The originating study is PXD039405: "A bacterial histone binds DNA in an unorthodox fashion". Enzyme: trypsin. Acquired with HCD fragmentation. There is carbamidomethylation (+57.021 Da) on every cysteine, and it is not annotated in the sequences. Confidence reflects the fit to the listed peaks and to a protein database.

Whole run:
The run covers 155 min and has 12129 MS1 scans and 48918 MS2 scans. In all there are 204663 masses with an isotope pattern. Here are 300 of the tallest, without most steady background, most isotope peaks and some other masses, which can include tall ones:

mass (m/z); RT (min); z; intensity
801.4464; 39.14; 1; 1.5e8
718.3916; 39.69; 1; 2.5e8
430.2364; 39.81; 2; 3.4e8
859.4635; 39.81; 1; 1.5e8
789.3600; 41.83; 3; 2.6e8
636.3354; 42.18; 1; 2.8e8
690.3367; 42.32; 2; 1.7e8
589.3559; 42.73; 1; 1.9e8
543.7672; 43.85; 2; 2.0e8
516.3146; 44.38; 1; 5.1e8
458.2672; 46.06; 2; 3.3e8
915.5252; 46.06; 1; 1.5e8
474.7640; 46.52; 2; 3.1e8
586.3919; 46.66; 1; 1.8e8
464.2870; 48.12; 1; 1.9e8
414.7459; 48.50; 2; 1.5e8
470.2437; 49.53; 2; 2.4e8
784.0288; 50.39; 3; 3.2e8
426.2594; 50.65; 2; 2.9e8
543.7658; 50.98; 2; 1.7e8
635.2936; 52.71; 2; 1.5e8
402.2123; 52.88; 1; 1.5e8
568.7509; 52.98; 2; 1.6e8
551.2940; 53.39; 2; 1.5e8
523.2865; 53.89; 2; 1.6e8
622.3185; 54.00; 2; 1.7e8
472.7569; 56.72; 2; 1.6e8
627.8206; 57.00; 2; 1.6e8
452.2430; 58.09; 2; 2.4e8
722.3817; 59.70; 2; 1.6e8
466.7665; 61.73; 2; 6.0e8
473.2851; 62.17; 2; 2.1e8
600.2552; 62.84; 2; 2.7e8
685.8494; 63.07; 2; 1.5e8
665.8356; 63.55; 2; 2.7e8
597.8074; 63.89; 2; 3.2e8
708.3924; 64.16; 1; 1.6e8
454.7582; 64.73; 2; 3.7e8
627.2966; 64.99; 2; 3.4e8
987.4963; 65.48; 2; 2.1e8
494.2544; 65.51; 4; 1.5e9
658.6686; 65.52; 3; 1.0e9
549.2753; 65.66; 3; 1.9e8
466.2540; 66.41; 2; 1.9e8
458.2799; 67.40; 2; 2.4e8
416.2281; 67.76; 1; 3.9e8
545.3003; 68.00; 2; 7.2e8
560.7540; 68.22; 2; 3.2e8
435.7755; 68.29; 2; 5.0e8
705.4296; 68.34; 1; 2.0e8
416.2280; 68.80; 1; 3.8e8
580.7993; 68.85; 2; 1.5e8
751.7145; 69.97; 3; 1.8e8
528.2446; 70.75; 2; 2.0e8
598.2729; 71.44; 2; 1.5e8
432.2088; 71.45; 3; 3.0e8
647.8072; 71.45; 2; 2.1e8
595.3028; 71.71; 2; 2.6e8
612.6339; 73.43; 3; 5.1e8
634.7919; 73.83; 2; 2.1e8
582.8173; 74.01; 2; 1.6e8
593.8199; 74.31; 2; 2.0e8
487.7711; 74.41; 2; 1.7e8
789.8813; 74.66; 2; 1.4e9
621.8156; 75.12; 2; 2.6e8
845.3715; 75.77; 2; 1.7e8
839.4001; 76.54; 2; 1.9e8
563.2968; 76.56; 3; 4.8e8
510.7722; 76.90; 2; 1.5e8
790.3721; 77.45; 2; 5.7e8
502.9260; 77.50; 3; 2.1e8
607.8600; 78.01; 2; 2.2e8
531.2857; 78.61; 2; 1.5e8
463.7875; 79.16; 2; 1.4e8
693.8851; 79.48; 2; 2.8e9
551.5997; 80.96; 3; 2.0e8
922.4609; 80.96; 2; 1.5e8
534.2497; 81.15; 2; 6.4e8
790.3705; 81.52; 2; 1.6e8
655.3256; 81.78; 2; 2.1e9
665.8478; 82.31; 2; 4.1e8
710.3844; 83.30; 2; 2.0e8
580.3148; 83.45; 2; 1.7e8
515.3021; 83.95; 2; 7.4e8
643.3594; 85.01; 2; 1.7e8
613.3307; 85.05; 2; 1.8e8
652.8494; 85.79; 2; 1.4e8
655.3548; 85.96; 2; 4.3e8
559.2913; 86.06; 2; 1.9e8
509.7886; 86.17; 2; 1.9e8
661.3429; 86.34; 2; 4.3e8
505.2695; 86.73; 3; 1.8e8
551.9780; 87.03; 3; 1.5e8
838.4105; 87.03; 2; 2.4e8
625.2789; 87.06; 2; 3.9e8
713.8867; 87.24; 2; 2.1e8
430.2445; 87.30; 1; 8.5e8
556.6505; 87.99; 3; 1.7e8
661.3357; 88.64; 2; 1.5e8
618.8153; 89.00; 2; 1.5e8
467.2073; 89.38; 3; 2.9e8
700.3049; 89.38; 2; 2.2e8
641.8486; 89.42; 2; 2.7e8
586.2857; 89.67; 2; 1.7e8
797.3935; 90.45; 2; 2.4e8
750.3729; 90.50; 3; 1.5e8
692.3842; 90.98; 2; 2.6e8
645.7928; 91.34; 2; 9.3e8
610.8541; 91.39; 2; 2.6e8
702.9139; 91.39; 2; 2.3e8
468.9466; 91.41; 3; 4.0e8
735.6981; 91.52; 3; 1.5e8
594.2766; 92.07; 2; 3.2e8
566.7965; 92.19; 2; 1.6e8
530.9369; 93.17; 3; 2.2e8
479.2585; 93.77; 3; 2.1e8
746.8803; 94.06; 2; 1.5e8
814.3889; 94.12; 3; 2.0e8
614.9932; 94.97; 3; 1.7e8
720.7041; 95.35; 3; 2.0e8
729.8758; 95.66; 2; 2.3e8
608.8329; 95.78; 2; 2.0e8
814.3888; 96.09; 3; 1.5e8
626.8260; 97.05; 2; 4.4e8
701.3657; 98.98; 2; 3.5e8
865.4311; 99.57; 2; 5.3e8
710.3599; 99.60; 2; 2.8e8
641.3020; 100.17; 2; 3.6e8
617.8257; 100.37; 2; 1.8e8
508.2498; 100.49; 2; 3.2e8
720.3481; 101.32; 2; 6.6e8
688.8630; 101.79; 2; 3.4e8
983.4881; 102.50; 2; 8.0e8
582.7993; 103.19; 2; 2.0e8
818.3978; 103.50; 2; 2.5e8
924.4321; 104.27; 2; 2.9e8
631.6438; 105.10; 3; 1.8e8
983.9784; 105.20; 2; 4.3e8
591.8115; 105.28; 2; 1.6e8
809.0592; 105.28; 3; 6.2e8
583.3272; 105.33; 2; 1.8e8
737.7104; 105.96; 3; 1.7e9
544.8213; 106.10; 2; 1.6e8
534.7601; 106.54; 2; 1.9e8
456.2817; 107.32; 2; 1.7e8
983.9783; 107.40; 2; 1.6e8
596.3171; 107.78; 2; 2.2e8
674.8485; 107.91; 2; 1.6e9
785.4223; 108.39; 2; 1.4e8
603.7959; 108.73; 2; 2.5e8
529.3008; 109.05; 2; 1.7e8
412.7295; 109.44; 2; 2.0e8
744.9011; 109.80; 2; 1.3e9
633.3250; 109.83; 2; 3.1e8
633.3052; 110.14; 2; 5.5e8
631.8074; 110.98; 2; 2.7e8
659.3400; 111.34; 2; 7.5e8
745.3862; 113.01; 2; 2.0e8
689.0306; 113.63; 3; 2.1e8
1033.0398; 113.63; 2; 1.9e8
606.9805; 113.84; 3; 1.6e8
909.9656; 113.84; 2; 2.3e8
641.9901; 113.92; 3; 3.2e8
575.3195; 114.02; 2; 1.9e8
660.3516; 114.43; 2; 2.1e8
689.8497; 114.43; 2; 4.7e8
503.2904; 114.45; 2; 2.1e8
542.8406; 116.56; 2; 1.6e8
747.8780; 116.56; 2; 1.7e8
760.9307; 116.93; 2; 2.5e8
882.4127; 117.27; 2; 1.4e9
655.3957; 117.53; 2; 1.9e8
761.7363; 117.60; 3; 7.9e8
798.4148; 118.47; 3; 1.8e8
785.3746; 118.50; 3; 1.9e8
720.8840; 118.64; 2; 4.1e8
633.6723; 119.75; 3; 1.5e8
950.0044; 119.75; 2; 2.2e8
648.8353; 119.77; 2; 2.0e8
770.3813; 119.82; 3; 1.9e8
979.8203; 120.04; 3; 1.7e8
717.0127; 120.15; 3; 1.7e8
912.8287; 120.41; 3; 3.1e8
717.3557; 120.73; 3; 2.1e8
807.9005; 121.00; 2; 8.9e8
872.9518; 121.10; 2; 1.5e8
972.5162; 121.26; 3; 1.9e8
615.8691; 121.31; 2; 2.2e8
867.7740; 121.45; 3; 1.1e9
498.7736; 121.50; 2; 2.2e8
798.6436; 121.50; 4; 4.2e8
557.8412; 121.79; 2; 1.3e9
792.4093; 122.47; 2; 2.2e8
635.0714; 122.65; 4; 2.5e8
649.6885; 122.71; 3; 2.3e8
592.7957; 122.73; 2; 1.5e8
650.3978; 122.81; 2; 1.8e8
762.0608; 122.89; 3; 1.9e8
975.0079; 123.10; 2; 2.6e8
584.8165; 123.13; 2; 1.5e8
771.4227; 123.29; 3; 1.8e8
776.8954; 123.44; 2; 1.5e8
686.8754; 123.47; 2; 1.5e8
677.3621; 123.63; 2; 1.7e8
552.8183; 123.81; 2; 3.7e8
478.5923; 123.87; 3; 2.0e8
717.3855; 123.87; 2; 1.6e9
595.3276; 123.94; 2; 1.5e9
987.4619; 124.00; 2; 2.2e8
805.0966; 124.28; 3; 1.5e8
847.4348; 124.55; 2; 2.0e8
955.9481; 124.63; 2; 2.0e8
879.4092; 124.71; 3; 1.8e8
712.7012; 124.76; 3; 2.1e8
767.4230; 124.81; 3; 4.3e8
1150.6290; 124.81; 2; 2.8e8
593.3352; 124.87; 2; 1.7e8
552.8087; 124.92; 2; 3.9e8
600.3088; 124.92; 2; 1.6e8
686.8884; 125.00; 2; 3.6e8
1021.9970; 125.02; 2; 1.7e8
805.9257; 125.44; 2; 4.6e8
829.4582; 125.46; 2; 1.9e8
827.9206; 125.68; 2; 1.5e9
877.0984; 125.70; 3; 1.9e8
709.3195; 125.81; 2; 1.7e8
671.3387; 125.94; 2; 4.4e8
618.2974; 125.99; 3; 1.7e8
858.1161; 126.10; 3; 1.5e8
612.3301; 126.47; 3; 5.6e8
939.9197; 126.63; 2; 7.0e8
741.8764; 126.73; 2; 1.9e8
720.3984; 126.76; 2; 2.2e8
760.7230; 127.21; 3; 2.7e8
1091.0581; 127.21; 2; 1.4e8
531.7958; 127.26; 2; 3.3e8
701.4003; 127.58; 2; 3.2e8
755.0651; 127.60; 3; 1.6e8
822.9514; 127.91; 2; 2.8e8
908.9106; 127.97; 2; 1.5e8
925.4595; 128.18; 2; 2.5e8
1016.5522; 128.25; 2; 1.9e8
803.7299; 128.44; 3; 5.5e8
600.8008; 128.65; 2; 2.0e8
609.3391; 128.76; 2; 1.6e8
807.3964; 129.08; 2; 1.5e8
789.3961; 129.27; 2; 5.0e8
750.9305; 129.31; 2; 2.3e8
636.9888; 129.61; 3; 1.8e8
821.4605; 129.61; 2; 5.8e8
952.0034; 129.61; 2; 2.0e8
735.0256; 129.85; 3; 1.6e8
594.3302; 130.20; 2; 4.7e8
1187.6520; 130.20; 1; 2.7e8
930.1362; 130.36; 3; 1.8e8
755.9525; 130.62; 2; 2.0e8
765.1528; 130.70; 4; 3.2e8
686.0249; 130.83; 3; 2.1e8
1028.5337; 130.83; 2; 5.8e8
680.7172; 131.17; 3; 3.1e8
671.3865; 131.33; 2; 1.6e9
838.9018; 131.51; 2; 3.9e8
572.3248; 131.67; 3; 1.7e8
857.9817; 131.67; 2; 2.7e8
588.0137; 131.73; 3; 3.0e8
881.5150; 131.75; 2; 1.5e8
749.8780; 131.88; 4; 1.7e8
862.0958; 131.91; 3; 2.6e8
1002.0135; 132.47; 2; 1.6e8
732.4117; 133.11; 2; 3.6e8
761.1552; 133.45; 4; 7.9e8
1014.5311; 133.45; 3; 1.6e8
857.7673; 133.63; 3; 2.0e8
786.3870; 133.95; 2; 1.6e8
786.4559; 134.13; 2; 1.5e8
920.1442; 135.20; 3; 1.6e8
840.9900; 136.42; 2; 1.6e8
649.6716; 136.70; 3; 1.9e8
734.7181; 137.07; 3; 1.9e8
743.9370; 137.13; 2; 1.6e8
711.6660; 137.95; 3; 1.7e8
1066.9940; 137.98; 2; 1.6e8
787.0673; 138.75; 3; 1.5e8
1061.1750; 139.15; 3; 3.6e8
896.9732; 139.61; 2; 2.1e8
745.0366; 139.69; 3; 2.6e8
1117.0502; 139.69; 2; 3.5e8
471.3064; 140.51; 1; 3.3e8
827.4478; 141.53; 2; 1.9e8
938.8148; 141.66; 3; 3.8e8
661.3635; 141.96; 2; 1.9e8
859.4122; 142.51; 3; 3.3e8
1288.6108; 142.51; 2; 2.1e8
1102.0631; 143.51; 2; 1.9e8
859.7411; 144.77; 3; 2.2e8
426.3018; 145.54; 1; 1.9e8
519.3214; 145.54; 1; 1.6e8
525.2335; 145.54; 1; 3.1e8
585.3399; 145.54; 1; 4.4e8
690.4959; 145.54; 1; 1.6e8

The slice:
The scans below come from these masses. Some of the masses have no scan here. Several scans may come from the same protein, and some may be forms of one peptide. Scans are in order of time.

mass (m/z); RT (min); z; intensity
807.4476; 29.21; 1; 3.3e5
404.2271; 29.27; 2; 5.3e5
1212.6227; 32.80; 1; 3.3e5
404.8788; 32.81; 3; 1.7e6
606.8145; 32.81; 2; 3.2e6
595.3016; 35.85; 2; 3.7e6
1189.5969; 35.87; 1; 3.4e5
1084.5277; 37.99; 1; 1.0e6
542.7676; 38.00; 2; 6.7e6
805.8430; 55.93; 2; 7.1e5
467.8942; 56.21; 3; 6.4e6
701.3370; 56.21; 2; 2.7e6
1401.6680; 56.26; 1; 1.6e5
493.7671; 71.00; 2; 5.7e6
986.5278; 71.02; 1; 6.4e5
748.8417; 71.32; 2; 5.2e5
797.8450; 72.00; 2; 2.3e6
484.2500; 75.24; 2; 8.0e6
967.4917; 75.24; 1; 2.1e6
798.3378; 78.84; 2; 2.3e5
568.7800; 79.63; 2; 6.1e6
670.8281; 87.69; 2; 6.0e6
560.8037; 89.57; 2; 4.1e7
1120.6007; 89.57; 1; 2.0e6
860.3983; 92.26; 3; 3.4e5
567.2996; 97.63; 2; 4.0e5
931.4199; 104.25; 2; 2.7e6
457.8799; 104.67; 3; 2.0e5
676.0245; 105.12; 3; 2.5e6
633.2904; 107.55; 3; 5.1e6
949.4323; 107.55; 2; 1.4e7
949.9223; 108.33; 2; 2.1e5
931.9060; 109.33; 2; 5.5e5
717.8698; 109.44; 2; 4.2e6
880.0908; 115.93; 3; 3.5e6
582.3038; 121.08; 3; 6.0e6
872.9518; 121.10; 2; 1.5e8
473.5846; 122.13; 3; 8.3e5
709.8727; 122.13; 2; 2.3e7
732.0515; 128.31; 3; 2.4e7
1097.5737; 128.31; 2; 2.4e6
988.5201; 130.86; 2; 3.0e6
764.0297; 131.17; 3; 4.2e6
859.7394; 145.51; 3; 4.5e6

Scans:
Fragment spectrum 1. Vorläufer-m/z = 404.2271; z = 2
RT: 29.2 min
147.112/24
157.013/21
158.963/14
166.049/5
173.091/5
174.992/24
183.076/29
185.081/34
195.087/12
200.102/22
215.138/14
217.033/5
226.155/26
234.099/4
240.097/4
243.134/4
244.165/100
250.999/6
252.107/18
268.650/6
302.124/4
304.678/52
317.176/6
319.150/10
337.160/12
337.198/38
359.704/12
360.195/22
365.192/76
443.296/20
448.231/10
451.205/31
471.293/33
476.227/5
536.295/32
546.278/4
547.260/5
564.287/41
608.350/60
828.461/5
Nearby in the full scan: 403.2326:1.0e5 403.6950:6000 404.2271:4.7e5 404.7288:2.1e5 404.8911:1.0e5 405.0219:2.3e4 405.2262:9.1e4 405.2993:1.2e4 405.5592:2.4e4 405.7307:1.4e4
First choice: AQHGGIPK [0.99]
Fragment assignments: 147.11: y1+; 183.08: b2-NH3+; 195.09: int HG; 200.10: b2+; 226.16: y2-H2O+; 244.17: y2+; 252.11: int HGG; 304.68: y6++; 319.15: b3-H2O+; 337.16: b3+; 360.20: y7-NH3++; 365.19: int HGGI; 451.21: b5+; 471.29: y5+; 536.30: a6+; 546.28: b6-H2O+; 547.26: b6-NH3+; 564.29: b6+; 608.35: y6+

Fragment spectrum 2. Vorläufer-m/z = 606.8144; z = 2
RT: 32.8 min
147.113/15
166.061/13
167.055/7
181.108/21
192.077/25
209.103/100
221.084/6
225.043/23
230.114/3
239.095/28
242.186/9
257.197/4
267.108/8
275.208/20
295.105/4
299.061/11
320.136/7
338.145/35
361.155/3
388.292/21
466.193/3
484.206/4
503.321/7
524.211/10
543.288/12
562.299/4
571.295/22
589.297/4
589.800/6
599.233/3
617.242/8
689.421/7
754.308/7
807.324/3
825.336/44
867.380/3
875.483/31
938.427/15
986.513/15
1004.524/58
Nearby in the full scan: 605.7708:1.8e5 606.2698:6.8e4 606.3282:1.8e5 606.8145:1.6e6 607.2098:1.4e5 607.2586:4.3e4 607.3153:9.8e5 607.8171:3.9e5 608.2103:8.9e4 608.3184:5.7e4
First choice: AHEGESVDIKK [0.99]
Fragment assignments: 147.11: y1+; 181.11: a2+; 209.10: b2+; 242.19: int IK; 257.20: y2-H2O+; 267.11: int HE; 275.21: y2+; 320.14: b3-H2O+; 338.15: b3+; 388.29: y3+; 503.32: y4+; 524.21: b5+; 571.30: y10++; 689.42: y6+; 807.32: b8-H2O+; 825.34: b8+; 875.48: y8+; 938.43: b9+; 986.51: y9-H2O+; 1004.52: y9+

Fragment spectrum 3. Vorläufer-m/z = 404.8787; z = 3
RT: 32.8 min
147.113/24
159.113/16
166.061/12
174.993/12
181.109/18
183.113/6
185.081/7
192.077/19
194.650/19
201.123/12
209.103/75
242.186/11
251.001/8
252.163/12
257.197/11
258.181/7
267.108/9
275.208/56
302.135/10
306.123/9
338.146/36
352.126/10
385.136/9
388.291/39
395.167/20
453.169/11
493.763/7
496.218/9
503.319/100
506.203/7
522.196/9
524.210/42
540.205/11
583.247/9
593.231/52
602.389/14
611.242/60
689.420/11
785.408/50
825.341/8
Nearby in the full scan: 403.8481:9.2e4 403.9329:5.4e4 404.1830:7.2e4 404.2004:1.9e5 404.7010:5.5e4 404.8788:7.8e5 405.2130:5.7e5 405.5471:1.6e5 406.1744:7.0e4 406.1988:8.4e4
The same neutral mass as scan 2, in a different charge state and at about the same time. Recurring here: that scan's b3+, b5+, b8+, y1+, y2+, y3+, y4+ and y6+.
First choice: AHEGESVDIKK [0.99]
Fragment assignments: 147.11: y1+; 181.11: a2+; 194.65: y3++; 209.10: b2+; 242.19: int IK; 252.16: y4++; 257.20: y2-H2O+; 258.18: y2-NH3+; 267.11: int HE; 275.21: y2+; 302.14: int SVD; 306.12: b6++; 338.15: b3+; 388.29: y3+; 395.17: b4+; 453.17: int HEGE; 493.76: y9-H2O++; 496.22: a5+; 503.32: y4+; 506.20: b5-H2O+; 524.21: b5+; 583.25: a6+; 593.23: b6-H2O+; 602.39: y5+; 611.24: b6+; 689.42: y6+; 825.34: b8+

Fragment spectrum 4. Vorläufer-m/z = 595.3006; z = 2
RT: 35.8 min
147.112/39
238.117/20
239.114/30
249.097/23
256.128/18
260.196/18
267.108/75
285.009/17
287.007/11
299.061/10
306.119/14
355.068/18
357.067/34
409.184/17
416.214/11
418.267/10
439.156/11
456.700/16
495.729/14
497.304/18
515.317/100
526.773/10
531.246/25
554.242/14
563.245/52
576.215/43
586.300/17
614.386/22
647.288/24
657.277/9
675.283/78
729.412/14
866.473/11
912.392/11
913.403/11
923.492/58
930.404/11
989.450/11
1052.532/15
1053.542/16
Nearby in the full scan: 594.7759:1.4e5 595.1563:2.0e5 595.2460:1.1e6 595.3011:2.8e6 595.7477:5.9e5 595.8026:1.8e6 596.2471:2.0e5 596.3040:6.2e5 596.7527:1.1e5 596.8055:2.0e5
First choice: HEGHDVPGTLK [0.99]
Fragment assignments: 147.11: y1+; 238.12: int PGT-H2O; 239.11: a2+; 249.10: b2-H2O+; 256.13: int PGT; 260.20: y2+; 267.11: b2+; 306.12: b3-H2O+; 409.18: int GHDV; 418.27: y4+; 439.16: int EGHD; 456.70: b9-H2O++; 497.30: y5-H2O+; 515.32: y5+; 526.77: y10++; 576.22: b5+; 586.30: parent-H2O++; 614.39: y6+; 647.29: a6+; 657.28: b6-H2O+; 675.28: b6+; 729.41: y7+; 866.47: y8+; 912.39: b9-H2O+; 913.40: b9-H2O+ M+1; 923.49: y9+; 930.40: b9+; 1052.53: y10+; 1053.54: y10+ M+1

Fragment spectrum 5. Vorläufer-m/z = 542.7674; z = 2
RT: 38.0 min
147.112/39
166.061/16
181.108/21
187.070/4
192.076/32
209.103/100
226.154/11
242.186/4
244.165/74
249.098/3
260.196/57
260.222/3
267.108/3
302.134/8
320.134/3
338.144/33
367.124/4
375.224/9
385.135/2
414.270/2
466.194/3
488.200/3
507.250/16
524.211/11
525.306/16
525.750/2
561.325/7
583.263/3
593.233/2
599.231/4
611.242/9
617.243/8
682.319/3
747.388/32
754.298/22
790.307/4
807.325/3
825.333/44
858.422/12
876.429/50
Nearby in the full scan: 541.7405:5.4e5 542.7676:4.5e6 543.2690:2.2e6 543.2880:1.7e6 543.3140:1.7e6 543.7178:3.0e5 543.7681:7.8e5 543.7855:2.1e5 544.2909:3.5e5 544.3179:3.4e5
Compared with scan 2, the neutral mass is about 128.09 Da lighter. Recurring here: scan 2's b2+, b3+, b5+, b8+ and y1+. Shifted by that mass: that scan's y3+ to 260.20 (y2+ here), y4+ to 375.22 (y3+ here), y6+ to 561.33 (y5+ here), y8+ to 747.39 (y7+ here), y9+ to 876.43 (y8+ here).
First choice: AHEGESVDIK [0.99]
Fragment assignments: 147.11: y1+; 181.11: a2+; 187.07: int EG; 209.10: b2+; 242.19: y2-H2O+; 249.10: int HE-H2O; 260.20: y2+; 267.11: int HE; 302.13: int SVD; 320.13: b3-H2O+; 338.14: b3+; 375.22: y3+; 507.25: y9++; 524.21: b5+; 561.33: y5+; 593.23: b6-H2O+; 611.24: b6+; 747.39: y7+; 807.33: b8-H2O+; 825.33: b8+; 858.42: y8-H2O+; 876.43: y8+

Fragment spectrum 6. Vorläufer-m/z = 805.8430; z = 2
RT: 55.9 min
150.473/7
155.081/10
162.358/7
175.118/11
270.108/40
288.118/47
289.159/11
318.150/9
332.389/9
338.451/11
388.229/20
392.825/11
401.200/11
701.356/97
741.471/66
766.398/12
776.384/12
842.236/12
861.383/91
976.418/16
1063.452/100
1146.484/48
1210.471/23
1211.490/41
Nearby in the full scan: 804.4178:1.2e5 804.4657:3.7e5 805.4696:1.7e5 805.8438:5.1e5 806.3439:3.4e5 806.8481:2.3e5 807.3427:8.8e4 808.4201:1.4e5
First choice: ATDLM[Oxidation]SDCPSEVNR [0.99]
Fragment assignments: 155.08: b2-H2O+; 175.12: y1+; 270.11: b3-H2O+; 288.12: b3+; 289.16: y2+; 388.23: y3+; 401.20: b4+; 701.36: y6+; 861.38: y7+; 976.42: y8+; 1063.45: y9+; 1146.48: y10-CH4SO+; 1210.47: y10+

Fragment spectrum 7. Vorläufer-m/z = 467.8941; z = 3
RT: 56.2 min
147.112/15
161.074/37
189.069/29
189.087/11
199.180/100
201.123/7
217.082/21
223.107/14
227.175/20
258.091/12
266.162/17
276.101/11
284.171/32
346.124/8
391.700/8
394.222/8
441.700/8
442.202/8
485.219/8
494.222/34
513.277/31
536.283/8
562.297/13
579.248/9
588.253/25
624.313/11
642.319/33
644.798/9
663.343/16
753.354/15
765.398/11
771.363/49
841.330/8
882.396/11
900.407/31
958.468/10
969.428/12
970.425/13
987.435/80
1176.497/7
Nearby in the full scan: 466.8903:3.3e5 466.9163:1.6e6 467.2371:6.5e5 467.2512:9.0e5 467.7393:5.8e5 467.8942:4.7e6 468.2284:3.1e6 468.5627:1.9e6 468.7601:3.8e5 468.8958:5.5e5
First choice: LLGMSEEETQHK [0.99]
Fragment assignments: 147.11: y1+; 161.07: int GM-CO; 189.07: int GM; 189.09: int SE-CO; 199.18: a2+; 217.08: int SE; 227.18: b2+; 258.09: int GMS-H2O; 266.16: y2-H2O+; 276.10: int GMS; 284.17: y2+; 346.12: int SEE; 394.22: y3-H2O+; 441.70: y7-H2O++; 442.20: y7-H2O++ M+1; 485.22: y8-H2O++; 494.22: y8++; 513.28: y4+; 579.25: y10-H2O++; 588.25: y10++; 624.31: y5-H2O+; 642.32: y5+; 644.80: y11++; 753.35: y6-H2O+; 771.36: y6+; 882.40: y7-H2O+; 900.41: y7+; 969.43: y8-H2O+; 970.43: y8-H2O+ M+1; 987.44: y8+

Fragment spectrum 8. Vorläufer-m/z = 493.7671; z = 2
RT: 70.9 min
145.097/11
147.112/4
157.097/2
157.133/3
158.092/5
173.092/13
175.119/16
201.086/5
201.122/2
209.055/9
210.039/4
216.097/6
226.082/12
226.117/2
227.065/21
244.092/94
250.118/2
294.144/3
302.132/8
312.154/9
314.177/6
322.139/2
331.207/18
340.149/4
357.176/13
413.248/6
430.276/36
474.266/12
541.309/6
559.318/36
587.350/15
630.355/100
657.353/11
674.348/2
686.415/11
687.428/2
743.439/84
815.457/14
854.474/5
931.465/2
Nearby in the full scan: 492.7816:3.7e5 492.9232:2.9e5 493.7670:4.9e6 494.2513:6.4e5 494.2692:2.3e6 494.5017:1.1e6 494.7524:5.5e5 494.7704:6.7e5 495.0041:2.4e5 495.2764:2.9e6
First choice: DQLAEVGVR [0.99]
Fragment assignments: 157.10: int VG; 158.09: y1-NH3+; 173.09: int AE-CO; 175.12: y1+; 201.09: int AE; 216.10: a2+; 226.08: b2-H2O+; 227.07: b2-NH3+; 244.09: b2+; 314.18: y3-NH3+; 331.21: y3+; 340.15: b3-NH3+; 357.18: b3+; 413.25: y4-NH3+; 430.28: y4+; 541.31: y5-H2O+; 559.32: y5+; 630.36: y6+; 743.44: y7+; 854.47: y8-NH3+

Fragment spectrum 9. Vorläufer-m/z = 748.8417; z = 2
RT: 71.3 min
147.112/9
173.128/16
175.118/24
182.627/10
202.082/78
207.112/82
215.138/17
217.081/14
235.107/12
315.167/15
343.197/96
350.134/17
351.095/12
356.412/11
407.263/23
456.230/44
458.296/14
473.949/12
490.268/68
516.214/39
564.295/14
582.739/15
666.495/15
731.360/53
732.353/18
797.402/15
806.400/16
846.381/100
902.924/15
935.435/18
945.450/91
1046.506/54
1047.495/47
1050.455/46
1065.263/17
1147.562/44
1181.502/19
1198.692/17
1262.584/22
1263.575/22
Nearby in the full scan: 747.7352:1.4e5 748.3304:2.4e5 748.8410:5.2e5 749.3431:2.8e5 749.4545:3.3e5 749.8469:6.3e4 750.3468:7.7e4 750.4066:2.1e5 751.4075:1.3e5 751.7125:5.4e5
First choice: SFDTTVDFQGSHR [0.99]
Fragment assignments: 175.12: y1+; 207.11: a2+; 217.08: int DT; 235.11: b2+; 350.13: b3+; 456.23: y4+; 731.36: y6+; 846.38: y7+; 945.45: y8+; 1046.51: y9+; 1147.56: y10+; 1262.58: y11+

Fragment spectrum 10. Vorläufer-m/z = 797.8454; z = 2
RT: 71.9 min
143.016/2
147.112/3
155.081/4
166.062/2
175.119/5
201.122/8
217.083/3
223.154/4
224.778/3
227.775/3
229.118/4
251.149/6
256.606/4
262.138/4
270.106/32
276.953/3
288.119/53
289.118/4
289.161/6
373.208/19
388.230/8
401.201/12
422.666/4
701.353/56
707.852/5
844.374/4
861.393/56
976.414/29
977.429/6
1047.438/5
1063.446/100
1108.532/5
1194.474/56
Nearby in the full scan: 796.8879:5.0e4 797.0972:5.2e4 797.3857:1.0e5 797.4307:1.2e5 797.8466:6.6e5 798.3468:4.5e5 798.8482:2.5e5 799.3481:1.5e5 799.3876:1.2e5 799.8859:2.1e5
Against scan 6, the neutral mass is about 16.00 Da lighter. Shared peaks include that scan's b4+, y1+, y2+, y3+, y6+, y7+, y8+ and y9+.
First choice: ATDLMSDCPSEVNR [0.99]
Fragment assignments: 155.08: b2-H2O+; 175.12: y1+; 201.12: int DL-CO; 217.08: int TD; 229.12: int DL; 270.11: b3-H2O+; 288.12: b3+; 289.16: y2+; 373.21: a4+; 388.23: y3+; 401.20: b4+; 701.35: y6+; 861.39: y7+; 976.41: y8+; 1063.45: y9+

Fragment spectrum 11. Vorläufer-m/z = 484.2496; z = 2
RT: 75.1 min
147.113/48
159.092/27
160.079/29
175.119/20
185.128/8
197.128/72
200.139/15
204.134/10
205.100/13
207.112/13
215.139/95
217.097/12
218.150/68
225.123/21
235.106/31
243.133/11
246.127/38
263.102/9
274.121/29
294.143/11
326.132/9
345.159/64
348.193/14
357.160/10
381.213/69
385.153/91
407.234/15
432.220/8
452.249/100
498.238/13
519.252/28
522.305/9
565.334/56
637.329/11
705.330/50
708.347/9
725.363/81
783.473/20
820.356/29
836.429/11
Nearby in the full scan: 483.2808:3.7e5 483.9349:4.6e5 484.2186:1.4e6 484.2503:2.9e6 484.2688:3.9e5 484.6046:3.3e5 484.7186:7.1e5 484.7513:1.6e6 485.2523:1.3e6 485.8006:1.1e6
First choice: ELCLAYAK [0.99]
Fragment assignments: 147.11: y1+; 185.13: int LA; 200.14: y2-H2O+; 207.11: int AY-CO; 215.14: a2+; 218.15: y2+; 225.12: b2-H2O+; 235.11: int AY; 243.13: b2+; 246.13: int LC-CO; 274.12: int LC; 345.16: int CLA; 348.19: int LAY; 381.21: y3+; 385.15: b3-H2O+; 452.25: y4+; 498.24: b4-H2O+; 565.33: y5+; 725.36: y6+
Probably co-isolated: FDWSQER (2+), giving 175.12: y1+; 263.10: b2+; 432.22: y3+; 519.25: y4+; 705.33: y5+; 820.36: y6+

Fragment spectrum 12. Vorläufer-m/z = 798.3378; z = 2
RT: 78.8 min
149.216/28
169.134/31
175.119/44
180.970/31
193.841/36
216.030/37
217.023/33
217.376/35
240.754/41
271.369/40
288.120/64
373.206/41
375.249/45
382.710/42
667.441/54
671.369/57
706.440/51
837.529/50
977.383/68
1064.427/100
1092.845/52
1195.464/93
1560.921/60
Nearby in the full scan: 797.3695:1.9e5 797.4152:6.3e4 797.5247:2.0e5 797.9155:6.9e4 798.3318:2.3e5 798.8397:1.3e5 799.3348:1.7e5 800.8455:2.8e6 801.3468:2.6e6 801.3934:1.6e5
Relative to scan 10, the neutral mass is about 0.98 Da heavier. Shared peaks include that scan's b3+ and y1+. Moved by the same mass: scan 10's y8+ to 977.38, y9+ to 1064.43.
First choice: ATDLMSDCPSEVN[Deamidated]R [0.85]; alternatively anything else [0.15]
Fragment assignments: 175.12: y1+; 288.12: b3+; 977.38: y8+; 1064.43: y9+; 1195.46: y10+

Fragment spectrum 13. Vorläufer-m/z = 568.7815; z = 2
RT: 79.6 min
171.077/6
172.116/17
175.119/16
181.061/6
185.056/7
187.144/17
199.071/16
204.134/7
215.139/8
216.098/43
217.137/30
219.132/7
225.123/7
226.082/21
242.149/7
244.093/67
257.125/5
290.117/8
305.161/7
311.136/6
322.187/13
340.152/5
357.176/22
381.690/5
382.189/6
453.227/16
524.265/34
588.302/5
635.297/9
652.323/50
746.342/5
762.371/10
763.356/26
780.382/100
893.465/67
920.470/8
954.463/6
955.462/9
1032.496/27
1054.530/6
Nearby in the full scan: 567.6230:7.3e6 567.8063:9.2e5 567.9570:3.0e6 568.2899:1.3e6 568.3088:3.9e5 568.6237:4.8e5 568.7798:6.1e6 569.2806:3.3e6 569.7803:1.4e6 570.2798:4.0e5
First choice: NEIQQAMFR [0.99]
Fragment assignments: 175.12: y1+; 216.10: a2+; 226.08: b2-H2O+; 242.15: int IQ; 244.09: b2+; 257.13: int QQ; 305.16: y2-NH3+; 322.19: y2+; 340.15: b3-NH3+; 357.18: b3+; 453.23: y3+; 524.27: y4+; 635.30: y5-NH3+; 652.32: y5+; 763.36: y6-NH3+; 780.38: y6+; 893.47: y7+

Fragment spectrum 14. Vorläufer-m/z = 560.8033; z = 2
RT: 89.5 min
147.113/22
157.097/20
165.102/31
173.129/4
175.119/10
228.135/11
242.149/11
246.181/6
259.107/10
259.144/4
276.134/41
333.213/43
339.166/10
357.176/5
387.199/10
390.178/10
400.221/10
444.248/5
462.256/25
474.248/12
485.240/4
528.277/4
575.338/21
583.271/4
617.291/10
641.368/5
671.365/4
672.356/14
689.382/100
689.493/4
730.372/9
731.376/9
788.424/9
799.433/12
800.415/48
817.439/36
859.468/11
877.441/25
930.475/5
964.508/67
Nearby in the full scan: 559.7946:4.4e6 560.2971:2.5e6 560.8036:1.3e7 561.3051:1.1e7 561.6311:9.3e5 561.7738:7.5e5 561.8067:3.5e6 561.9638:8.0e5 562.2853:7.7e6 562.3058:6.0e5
First choice: GVFQNLESVK [0.99]
Fragment assignments: 147.11: y1+; 157.10: b2+; 228.14: int NL; 246.18: y2+; 276.13: int FQ; 333.21: y3+; 339.17: int NLE-H2O; 357.18: int NLE; 390.18: int FQN; 400.22: y7-H2O++; 444.25: y4-H2O+; 462.26: y4+; 474.25: y8-NH3++; 575.34: y5+; 672.36: y6-NH3+; 689.38: y6+; 799.43: y7-H2O+; 800.42: y7-NH3+; 817.44: y7+; 964.51: y8+

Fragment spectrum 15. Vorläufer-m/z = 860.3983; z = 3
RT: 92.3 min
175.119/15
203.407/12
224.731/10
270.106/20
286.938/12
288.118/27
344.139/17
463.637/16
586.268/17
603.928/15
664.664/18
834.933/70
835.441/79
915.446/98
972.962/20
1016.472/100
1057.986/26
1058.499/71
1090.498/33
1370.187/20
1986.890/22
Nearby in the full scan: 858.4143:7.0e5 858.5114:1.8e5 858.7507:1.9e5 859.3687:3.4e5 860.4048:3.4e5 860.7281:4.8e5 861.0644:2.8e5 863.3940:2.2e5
First choice: ATDLM[Oxidation]SDCPSEVN[Deamidated]RDQLAEVGVR [0.60]; alternatively ATDLM[Oxidation]SDCPSEVNRDQ[Deamidated]LAEVGVR [0.15]; alternatively anything else [0.25]
Fragment assignments, taking the likeliest candidate: 175.12: y1+; 270.11: b3-H2O+; 288.12: b3+; 835.44: y15++; 915.45: y16++; 972.96: y17++; 1016.47: y18++

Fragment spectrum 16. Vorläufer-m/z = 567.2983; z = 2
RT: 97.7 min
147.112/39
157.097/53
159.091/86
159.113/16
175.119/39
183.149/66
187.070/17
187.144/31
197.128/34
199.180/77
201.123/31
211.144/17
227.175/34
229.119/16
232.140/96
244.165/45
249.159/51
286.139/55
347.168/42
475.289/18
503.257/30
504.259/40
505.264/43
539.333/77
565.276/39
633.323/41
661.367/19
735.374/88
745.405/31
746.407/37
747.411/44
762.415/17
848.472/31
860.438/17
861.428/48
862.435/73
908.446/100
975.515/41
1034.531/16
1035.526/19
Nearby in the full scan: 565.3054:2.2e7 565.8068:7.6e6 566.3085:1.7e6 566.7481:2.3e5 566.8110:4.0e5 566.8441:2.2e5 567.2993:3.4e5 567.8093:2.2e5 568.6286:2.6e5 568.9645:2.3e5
First choice: VGELGIEFNR [0.90]
Fragment assignments: 157.10: b2+; 175.12: y1+; 286.14: b3+; 565.28: y4+; 735.37: y6+; 848.47: y7+; 1034.53: y9+; 1035.53: y9+ M+1

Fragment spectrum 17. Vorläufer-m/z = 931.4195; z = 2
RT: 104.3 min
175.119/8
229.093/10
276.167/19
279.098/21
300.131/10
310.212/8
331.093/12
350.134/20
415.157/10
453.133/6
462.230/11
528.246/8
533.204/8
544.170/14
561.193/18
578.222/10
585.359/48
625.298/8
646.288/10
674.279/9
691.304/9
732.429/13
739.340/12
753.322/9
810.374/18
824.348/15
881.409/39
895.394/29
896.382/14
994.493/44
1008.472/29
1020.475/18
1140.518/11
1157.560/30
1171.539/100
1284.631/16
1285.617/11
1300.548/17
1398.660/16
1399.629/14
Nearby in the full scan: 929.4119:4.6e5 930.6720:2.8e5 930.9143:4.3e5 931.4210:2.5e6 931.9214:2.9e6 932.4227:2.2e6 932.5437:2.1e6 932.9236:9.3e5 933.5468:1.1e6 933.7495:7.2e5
First choice: AYDLVCNGYEMGGGSIR [0.90]
Fragment assignments: 175.12: y1+; 350.13: b3+; 691.30: y13-H2O++; 1008.47: y10-H2O+; 1140.52: y11+; 1300.55: y12+; 1399.63: y13+

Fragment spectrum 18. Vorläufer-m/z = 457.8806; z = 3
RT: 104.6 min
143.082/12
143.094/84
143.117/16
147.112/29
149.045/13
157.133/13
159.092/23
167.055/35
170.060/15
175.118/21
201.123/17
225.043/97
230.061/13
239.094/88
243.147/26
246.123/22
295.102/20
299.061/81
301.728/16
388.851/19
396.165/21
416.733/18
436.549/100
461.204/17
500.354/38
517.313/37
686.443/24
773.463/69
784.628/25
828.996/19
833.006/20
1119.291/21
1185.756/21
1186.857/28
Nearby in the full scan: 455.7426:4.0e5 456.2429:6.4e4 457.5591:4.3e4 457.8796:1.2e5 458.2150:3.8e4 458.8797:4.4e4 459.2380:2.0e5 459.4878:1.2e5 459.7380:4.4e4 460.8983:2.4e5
First choice: unassigned

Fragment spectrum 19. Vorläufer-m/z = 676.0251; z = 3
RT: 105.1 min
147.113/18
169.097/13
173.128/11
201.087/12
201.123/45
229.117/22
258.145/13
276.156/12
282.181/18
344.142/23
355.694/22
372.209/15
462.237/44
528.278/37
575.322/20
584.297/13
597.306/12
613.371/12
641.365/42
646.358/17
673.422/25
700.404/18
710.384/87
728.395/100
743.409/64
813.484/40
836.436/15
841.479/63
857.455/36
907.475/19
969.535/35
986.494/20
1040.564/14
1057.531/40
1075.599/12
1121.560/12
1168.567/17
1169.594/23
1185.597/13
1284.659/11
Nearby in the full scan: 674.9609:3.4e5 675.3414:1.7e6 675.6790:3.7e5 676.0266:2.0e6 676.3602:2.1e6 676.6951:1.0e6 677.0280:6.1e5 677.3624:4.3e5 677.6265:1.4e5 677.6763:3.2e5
First choice: RLEEISIQAENPAIWEK [0.99]
Fragment assignments: 147.11: y1+; 169.10: int PA; 173.13: int IS-CO; 201.09: int AE; 201.12: int IS; 258.15: y2-H2O+; 276.16: y2+; 282.18: int PAI; 355.69: b6-H2O++; 372.21: y6++; 462.24: y3+; 528.28: b4+; 575.32: y4+; 584.30: y10-H2O++; 597.31: int PAIWE; 613.37: a5+; 641.37: b5+; 646.36: y5+; 700.40: a6+; 710.38: b6-H2O+; 728.40: b6+; 743.41: y6+; 813.48: a7+; 841.48: b7+; 857.46: y7+; 969.54: b8+; 986.49: y8+; 1040.56: b9+; 1057.53: y9+; 1168.57: y10-NH3+; 1185.60: y10+

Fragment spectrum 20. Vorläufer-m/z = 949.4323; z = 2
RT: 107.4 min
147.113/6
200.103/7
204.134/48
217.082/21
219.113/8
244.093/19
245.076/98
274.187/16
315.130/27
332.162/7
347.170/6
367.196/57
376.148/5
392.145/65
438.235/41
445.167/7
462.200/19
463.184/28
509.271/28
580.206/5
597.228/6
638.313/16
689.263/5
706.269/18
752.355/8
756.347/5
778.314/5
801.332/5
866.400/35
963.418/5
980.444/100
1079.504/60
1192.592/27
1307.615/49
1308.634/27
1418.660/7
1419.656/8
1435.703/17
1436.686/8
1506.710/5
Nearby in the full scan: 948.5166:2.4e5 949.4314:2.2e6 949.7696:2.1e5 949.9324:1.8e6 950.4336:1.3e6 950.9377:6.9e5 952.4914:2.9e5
First choice: DEFAQDLVNNNEAAYGK [0.99]
Fragment assignments: 147.11: y1+; 200.10: int AQ; 204.13: y2+; 217.08: a2+; 219.11: int FA; 244.09: int QD; 245.08: b2+; 315.13: int AQD; 347.17: int FAQ; 367.20: y3+; 392.15: b3+; 438.24: y4+; 445.17: b4-H2O+; 462.20: int FAQD; 463.18: b4+; 509.27: y5+; 638.31: y6+; 706.27: b6+; 752.36: y7+; 801.33: b7-H2O+; 866.40: y8+; 963.42: y9-NH3+; 980.44: y9+; 1079.50: y10+; 1192.59: y11+; 1307.62: y12+; 1418.66: y13-NH3+; 1419.66: y13-NH3+ M+1; 1506.71: y14+

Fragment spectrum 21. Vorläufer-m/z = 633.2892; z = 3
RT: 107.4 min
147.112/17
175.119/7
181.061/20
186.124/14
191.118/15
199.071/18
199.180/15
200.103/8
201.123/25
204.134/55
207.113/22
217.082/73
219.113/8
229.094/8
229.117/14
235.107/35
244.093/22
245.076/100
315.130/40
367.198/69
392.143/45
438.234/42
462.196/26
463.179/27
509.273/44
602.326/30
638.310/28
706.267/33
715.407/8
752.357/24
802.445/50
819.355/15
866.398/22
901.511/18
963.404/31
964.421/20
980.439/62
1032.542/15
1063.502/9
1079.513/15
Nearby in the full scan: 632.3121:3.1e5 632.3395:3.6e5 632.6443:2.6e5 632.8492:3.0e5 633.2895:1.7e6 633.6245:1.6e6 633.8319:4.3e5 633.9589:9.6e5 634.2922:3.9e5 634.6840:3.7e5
The same neutral mass as scan 20, at another charge and at about the same time. Recurring here: that scan's y3+, y4+, y5+, y6+, y7+, y8+, y9+ and y10+.
First choice: DEFAQDLVNNNEAAYGK [0.99]
Fragment assignments: 147.11: y1+; 186.12: y2-H2O+; 191.12: int FA-CO; 200.10: int AQ; 201.12: int DL-CO; 204.13: y2+; 217.08: a2+; 219.11: int FA; 229.09: int NN; 229.12: int DL; 244.09: int QD; 245.08: b2+; 315.13: int AQD; 367.20: y3+; 392.14: b3+; 438.23: y4+; 462.20: int FAQD; 463.18: b4+; 509.27: y5+; 638.31: y6+; 706.27: b6+; 752.36: y7+; 819.36: b7+; 866.40: y8+; 963.40: y9-NH3+; 980.44: y9+; 1079.51: y10+
Probably co-isolated: AYMVSLGIAADR (2+), giving 175.12: y1+; 235.11: b2+; 602.33: y6+; 715.41: y7+; 802.45: y8+; 901.51: y9+; 1032.54: y10+

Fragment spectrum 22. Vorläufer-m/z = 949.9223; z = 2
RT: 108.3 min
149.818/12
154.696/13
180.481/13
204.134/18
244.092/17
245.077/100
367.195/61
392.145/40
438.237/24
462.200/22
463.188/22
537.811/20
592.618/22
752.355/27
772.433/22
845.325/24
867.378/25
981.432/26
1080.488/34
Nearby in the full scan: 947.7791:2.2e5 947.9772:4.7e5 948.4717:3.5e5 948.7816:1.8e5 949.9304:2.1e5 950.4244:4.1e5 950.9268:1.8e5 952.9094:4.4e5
Against scan 20, this peptide measures about 0.98 Da heavier. Shared peaks include that scan's b2+, b3+, b4+, y2+, y3+, y4+ and y7+. Shifted by that mass: that scan's y8+ to 867.38, y9+ to 981.43, y10+ to 1080.49.
First choice: DEFAQDLVNN[Deamidated]NEAAYGK [0.85]; alternatively DEFAQDLVNNN[Deamidated]EAAYGK [0.10]; alternatively DEFAQDLVN[Deamidated]NNEAAYGK [0.05]
Fragment assignments, taking the likeliest candidate: 204.13: y2+; 244.09: int QD; 245.08: b2+; 367.20: y3+; 392.15: b3+; 438.24: y4+; 462.20: int FAQD; 463.19: b4+; 752.36: y7+; 867.38: y8+; 981.43: y9+; 1080.49: y10+

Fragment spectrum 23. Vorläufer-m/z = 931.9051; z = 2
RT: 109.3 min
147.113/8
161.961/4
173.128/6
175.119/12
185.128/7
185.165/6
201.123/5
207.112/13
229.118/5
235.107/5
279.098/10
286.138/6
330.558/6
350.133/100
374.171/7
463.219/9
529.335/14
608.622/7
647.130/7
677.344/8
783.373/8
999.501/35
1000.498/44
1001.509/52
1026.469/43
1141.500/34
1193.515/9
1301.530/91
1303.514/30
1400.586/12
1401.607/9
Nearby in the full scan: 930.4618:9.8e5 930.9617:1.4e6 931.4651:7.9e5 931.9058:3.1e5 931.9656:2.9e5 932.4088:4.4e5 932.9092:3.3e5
Against scan 17, this peptide measures about 0.97 Da heavier. The peaks in common include that scan's b3+ and y1+. Moved by the same mass: scan 17's y11+ to 1141.50, y12+ to 1301.53, y13+ to 1400.59.
First choice: AYDLVCN[Deamidated]GYEMGGGSIR [0.99]
Fragment assignments: 173.13: int SI-CO; 175.12: y1+; 201.12: int SI; 207.11: a2+; 229.12: int DL; 235.11: b2+; 279.10: int YD; 350.13: b3+; 463.22: b4+; 677.34: y7+; 1026.47: y10+; 1141.50: y11+; 1301.53: y12+; 1400.59: y13+

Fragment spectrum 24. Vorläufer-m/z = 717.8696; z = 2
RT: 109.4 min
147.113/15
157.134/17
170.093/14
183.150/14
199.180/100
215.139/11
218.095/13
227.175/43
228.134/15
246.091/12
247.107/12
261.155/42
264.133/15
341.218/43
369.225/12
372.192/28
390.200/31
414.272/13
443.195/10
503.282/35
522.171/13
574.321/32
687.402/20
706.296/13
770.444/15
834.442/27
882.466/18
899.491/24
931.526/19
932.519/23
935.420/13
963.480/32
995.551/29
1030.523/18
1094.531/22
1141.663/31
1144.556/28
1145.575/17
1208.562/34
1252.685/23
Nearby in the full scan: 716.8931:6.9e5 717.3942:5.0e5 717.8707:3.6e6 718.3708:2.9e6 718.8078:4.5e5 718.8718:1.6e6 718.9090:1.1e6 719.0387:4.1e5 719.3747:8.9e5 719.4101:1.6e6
First choice: LLNMEM[Oxidation]LAIENK [0.99]
Fragment assignments: 147.11: y1+; 199.18: a2+; 218.10: int NM-CO; 227.18: b2+; 228.13: int LN; 246.09: int NM; 261.16: y2+; 341.22: b3+; 372.19: y3-H2O+; 390.20: y3+; 503.28: y4+; 522.17: int NMEM[Oxidation]; 574.32: y5+; 687.40: y6+; 770.44: y7-CH4SO+; 834.44: y7+; 963.48: y8+; 1030.52: y9-CH4SO+; 1208.56: y10+

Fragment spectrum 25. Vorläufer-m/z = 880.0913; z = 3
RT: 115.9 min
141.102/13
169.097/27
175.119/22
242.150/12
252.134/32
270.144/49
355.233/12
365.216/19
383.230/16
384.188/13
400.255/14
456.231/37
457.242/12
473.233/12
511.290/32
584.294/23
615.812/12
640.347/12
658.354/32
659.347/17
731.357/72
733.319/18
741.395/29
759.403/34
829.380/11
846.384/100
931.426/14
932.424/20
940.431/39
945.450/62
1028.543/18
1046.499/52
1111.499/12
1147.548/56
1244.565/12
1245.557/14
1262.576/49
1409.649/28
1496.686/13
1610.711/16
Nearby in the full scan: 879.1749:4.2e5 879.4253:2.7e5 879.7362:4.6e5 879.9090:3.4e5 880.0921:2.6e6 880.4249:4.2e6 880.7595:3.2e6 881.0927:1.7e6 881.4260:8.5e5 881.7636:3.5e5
Relative to scan 9, the neutral mass is about 1141.58 Da heavier. Shared peaks include that scan's y1+, y4+, y6+, y7+, y8+, y9+, y10+ and y11+.
First choice: PATLQFTPTANSFDTTVDFQGSHR [0.99]
Fragment assignments: 141.10: a2+; 169.10: b2+; 175.12: y1+; 242.15: a3+; 252.13: b3-H2O+; 270.14: b3+; 355.23: a4+; 365.22: b4-H2O+; 383.23: b4+; 384.19: int PTAN; 456.23: y4+; 473.23: y8++; 511.29: b5+; 584.29: y5+; 640.35: b6-H2O+; 658.35: b6+; 731.36: y6+; 741.40: b7-H2O+; 759.40: b7+; 846.38: y7+; 931.43: y17-H2O++; 940.43: y17++; 945.45: y8+; 1028.54: b10+; 1046.50: y9+; 1147.55: y10+; 1244.57: y11-H2O+; 1245.56: y11-NH3+; 1262.58: y11+; 1409.65: y12+; 1496.69: y13+; 1610.71: y14+

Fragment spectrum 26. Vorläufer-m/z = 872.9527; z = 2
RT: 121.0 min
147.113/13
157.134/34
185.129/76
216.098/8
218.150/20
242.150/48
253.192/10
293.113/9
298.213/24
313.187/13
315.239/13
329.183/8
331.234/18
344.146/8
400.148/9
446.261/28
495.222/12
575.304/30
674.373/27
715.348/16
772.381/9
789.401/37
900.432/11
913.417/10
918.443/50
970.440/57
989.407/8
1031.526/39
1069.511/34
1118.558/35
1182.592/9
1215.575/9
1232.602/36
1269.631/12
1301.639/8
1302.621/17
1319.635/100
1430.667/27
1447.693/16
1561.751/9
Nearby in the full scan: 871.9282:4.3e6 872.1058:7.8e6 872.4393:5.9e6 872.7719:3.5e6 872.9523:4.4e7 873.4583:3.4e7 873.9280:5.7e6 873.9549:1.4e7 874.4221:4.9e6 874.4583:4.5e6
First choice: LALQSNSLEDVEDLAK [0.99]
Fragment assignments: 147.11: y1+; 157.13: a2+; 185.13: b2+; 216.10: int QS; 218.15: y2+; 242.15: int LQ; 298.21: b3+; 313.19: int ALQ; 329.18: int LQS; 331.23: y3+; 344.15: int EDV; 446.26: y4+; 575.30: y5+; 674.37: y6+; 715.35: y13-H2O++; 789.40: y7+; 900.43: y8-H2O+; 918.44: y8+; 1031.53: y9+; 1118.56: y10+; 1215.58: y11-NH3+; 1232.60: y11+; 1319.64: y12+; 1430.67: y13-NH3+; 1447.69: y13+

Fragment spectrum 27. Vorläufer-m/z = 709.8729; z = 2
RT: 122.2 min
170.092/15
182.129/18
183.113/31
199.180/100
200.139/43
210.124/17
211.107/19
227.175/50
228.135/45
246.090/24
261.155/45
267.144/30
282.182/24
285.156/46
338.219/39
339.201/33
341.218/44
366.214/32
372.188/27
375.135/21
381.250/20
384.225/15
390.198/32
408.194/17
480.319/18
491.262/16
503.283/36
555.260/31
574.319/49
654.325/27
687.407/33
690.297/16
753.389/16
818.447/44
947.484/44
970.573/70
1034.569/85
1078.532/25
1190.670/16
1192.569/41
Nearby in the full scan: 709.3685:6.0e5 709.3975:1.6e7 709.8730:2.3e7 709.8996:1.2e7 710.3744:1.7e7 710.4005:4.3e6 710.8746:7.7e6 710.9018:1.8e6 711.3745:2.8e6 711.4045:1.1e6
Compared with scan 24, this peptide measures about 15.99 Da lighter. Recurring here: that scan's b2+, b3+, y2+, y3+, y4+, y5+ and y6+. Moved by the same mass: that scan's y7+ to 818.45, y8+ to 947.48, y10+ to 1192.57.
First choice: LLNMEMLAIENK [0.99]
Fragment assignments: 199.18: a2+; 227.18: b2+; 246.09: int NM; 261.16: y2+; 341.22: b3+; 372.19: y3-H2O+; 375.14: int NME; 390.20: y3+; 503.28: y4+; 574.32: y5+; 687.41: y6+; 818.45: y7+; 947.48: y8+; 1078.53: y9+; 1192.57: y10+
Probably co-isolated: QVGVPALVVFM[Oxidation]NK (2+), giving 228.14: b2+; 285.16: b3+; 384.23: b4+; 408.19: y3+; 555.26: y4+; 654.33: y5+; 1034.57: y9+

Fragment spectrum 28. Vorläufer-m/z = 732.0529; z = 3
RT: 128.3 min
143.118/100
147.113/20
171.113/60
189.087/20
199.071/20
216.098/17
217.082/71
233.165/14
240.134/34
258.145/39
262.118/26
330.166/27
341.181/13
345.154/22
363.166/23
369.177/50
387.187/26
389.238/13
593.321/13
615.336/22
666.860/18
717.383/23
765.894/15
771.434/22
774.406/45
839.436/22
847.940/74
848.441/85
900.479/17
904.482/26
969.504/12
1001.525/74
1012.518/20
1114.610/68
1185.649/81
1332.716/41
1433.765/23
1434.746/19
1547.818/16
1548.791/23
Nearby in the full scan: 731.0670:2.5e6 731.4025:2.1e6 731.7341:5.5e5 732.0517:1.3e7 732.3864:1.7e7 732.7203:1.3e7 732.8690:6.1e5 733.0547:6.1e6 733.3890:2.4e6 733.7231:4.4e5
First choice: GLSEIFNTFALTERPELEK [0.99]
Fragment assignments: 143.12: a2+; 147.11: y1+; 171.11: b2+; 189.09: int SE-CO; 199.07: int SE-H2O; 216.10: int NT; 217.08: int SE; 240.13: b3-H2O+; 258.15: b3+; 262.12: int FN; 330.17: int LSE; 345.15: int FNT-H2O; 363.17: int FNT; 369.18: b4-H2O+; 387.19: b4+; 389.24: y3+; 593.32: y10++; 615.34: y5+; 666.86: y11++; 717.38: y12++; 765.89: y13-NH3++; 771.43: y6+; 774.41: y13++; 847.94: y14++; 848.44: y14++ M+1; 900.48: y7+; 904.48: y15++; 1001.53: y8+; 1012.52: y17++; 1114.61: y9+; 1185.65: y10+; 1332.72: y11+; 1433.77: y12+; 1547.82: y13+

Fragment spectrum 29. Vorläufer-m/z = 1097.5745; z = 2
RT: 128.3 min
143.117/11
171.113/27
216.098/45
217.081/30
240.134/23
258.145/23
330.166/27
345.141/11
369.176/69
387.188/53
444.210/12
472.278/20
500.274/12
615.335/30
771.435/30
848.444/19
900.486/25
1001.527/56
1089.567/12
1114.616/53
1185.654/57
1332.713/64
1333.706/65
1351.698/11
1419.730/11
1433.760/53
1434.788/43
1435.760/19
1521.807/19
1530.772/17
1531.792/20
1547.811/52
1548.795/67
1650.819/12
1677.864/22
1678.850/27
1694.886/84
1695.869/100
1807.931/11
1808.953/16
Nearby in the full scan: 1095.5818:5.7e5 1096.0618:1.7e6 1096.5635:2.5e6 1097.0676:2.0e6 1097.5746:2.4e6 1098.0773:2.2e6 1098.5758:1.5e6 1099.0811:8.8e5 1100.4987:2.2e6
The same neutral mass as scan 28, at another charge and at about the same time. Recurring here: that scan's y6+, y7+, y8+, y9+, y10+, y11+, y12+ and y13+.
First choice: GLSEIFNTFALTERPELEK [0.99]
Fragment assignments: 143.12: a2+; 171.11: b2+; 216.10: int NT; 217.08: int SE; 240.13: b3-H2O+; 258.15: b3+; 330.17: int LSE; 369.18: b4-H2O+; 387.19: b4+; 472.28: a5+; 500.27: b5+; 615.34: y5+; 771.44: y6+; 900.49: y7+; 1001.53: y8+; 1114.62: y9+; 1185.65: y10+; 1332.71: y11+; 1333.71: y11+ M+1; 1433.76: y12+; 1530.77: y13-NH3+; 1547.81: y13+; 1677.86: y14-NH3+; 1694.89: y14+; 1807.93: y15+

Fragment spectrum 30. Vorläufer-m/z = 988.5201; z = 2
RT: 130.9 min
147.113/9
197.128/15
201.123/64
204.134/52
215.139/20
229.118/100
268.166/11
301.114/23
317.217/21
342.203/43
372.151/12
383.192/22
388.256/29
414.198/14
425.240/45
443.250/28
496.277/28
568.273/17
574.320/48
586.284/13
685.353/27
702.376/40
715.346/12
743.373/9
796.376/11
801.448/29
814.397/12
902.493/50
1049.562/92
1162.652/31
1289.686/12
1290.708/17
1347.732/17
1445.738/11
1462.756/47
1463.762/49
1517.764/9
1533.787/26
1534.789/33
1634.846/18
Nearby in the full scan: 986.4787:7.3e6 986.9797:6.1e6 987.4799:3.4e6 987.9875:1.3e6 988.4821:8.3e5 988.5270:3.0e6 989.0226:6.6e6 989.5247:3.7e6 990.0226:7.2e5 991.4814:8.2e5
First choice: no confident match

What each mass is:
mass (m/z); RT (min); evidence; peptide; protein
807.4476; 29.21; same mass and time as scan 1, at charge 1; AQHGGIPK; Uncharacterized protein (Q6MKZ9)
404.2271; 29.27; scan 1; AQHGGIPK; Uncharacterized protein (Q6MKZ9)
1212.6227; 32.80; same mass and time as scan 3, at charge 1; AHEGESVDIKK; Uncharacterized protein (Q6MKZ9)
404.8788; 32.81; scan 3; AHEGESVDIKK; Uncharacterized protein (Q6MKZ9)
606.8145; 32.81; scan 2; AHEGESVDIKK; Uncharacterized protein (Q6MKZ9)
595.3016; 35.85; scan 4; HEGHDVPGTLK; Uncharacterized protein (Q6MKZ9)
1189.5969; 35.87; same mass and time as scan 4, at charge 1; HEGHDVPGTLK; Uncharacterized protein (Q6MKZ9)
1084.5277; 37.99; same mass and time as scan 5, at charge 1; AHEGESVDIK; Uncharacterized protein (Q6MKZ9)
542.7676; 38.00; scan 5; AHEGESVDIK; Uncharacterized protein (Q6MKZ9)
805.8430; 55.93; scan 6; ATDLM[Oxidation]SDCPSEVNR; aspS
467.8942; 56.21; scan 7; LLGMSEEETQHK; aspS
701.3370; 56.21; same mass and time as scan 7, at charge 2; LLGMSEEETQHK; aspS
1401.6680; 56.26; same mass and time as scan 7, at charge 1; LLGMSEEETQHK; aspS
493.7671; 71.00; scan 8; DQLAEVGVR; aspS
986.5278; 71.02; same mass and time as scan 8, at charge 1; DQLAEVGVR; aspS
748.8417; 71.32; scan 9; SFDTTVDFQGSHR; Uncharacterized protein (Q6MKZ9)
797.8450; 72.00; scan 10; ATDLMSDCPSEVNR; aspS
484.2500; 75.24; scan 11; ELCLAYAK; tolQ
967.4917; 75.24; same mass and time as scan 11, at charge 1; ELCLAYAK; tolQ
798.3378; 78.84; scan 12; ATDLMSDCPSEVN[Deamidated]R; aspS
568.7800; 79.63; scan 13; NEIQQAMFR; aspS
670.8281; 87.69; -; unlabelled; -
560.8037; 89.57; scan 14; GVFQNLESVK; tolQ
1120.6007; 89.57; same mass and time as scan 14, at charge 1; GVFQNLESVK; tolQ
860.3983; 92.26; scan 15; ATDLM[Oxidation]SDCPSEVN[Deamidated]RDQLAEVGVR (uncertain); aspS, if the peptide is right
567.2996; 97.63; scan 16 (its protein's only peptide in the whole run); VGELGIEFNR; fliD (rests on one peptide)
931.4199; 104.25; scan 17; AYDLVCNGYEMGGGSIR; aspS
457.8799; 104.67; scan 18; unlabelled; -
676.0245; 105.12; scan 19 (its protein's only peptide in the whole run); RLEEISIQAENPAIWEK; prfB (rests on one peptide)
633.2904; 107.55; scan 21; DEFAQDLVNNNEAAYGK; aspS
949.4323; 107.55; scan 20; DEFAQDLVNNNEAAYGK; aspS
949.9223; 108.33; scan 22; DEFAQDLVNN[Deamidated]NEAAYGK (site uncertain); aspS
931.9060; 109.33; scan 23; AYDLVCN[Deamidated]GYEMGGGSIR; aspS
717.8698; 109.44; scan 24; LLNMEM[Oxidation]LAIENK; Uncharacterized protein (Q6MKZ9)
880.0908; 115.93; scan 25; PATLQFTPTANSFDTTVDFQGSHR; Uncharacterized protein (Q6MKZ9)
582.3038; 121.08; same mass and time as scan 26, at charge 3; LALQSNSLEDVEDLAK; tolQ
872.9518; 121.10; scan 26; LALQSNSLEDVEDLAK; tolQ
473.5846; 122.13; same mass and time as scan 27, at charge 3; LLNMEMLAIENK; Uncharacterized protein (Q6MKZ9)
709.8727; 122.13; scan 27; LLNMEMLAIENK; Uncharacterized protein (Q6MKZ9)
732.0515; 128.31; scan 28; GLSEIFNTFALTERPELEK; tolQ
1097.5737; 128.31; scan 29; GLSEIFNTFALTERPELEK; tolQ
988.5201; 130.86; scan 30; unlabelled; -
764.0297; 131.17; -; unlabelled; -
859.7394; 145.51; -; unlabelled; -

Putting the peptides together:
- Scans 1, 2, 3, 4, 5, 9, 24, 25 and 27: 7 peptides of Uncharacterized protein (Bd2227, Q6MKZ9). These scans cover residues 23-41, 45-56, 63-73 and 87-110 of its 132 residues.
- Scans 6, 7, 8, 10, 12, 13, 17, 20, 21, 22 and 23: 6 peptides of Aspartate--tRNA(Asp/Asn) ligase (aspS, Q6MI59). These scans cover residues 497-513, 518-534, 538-558 and 605-627 of its 642 residues. Scan 15 may belong here too.
- Scans 11, 14, 26, 28 and 29: 4 peptides of TolQ protein (tolQ, Q6MQI9). These scans cover residues 55-70, 94-112 and 188-205 of its 209 residues.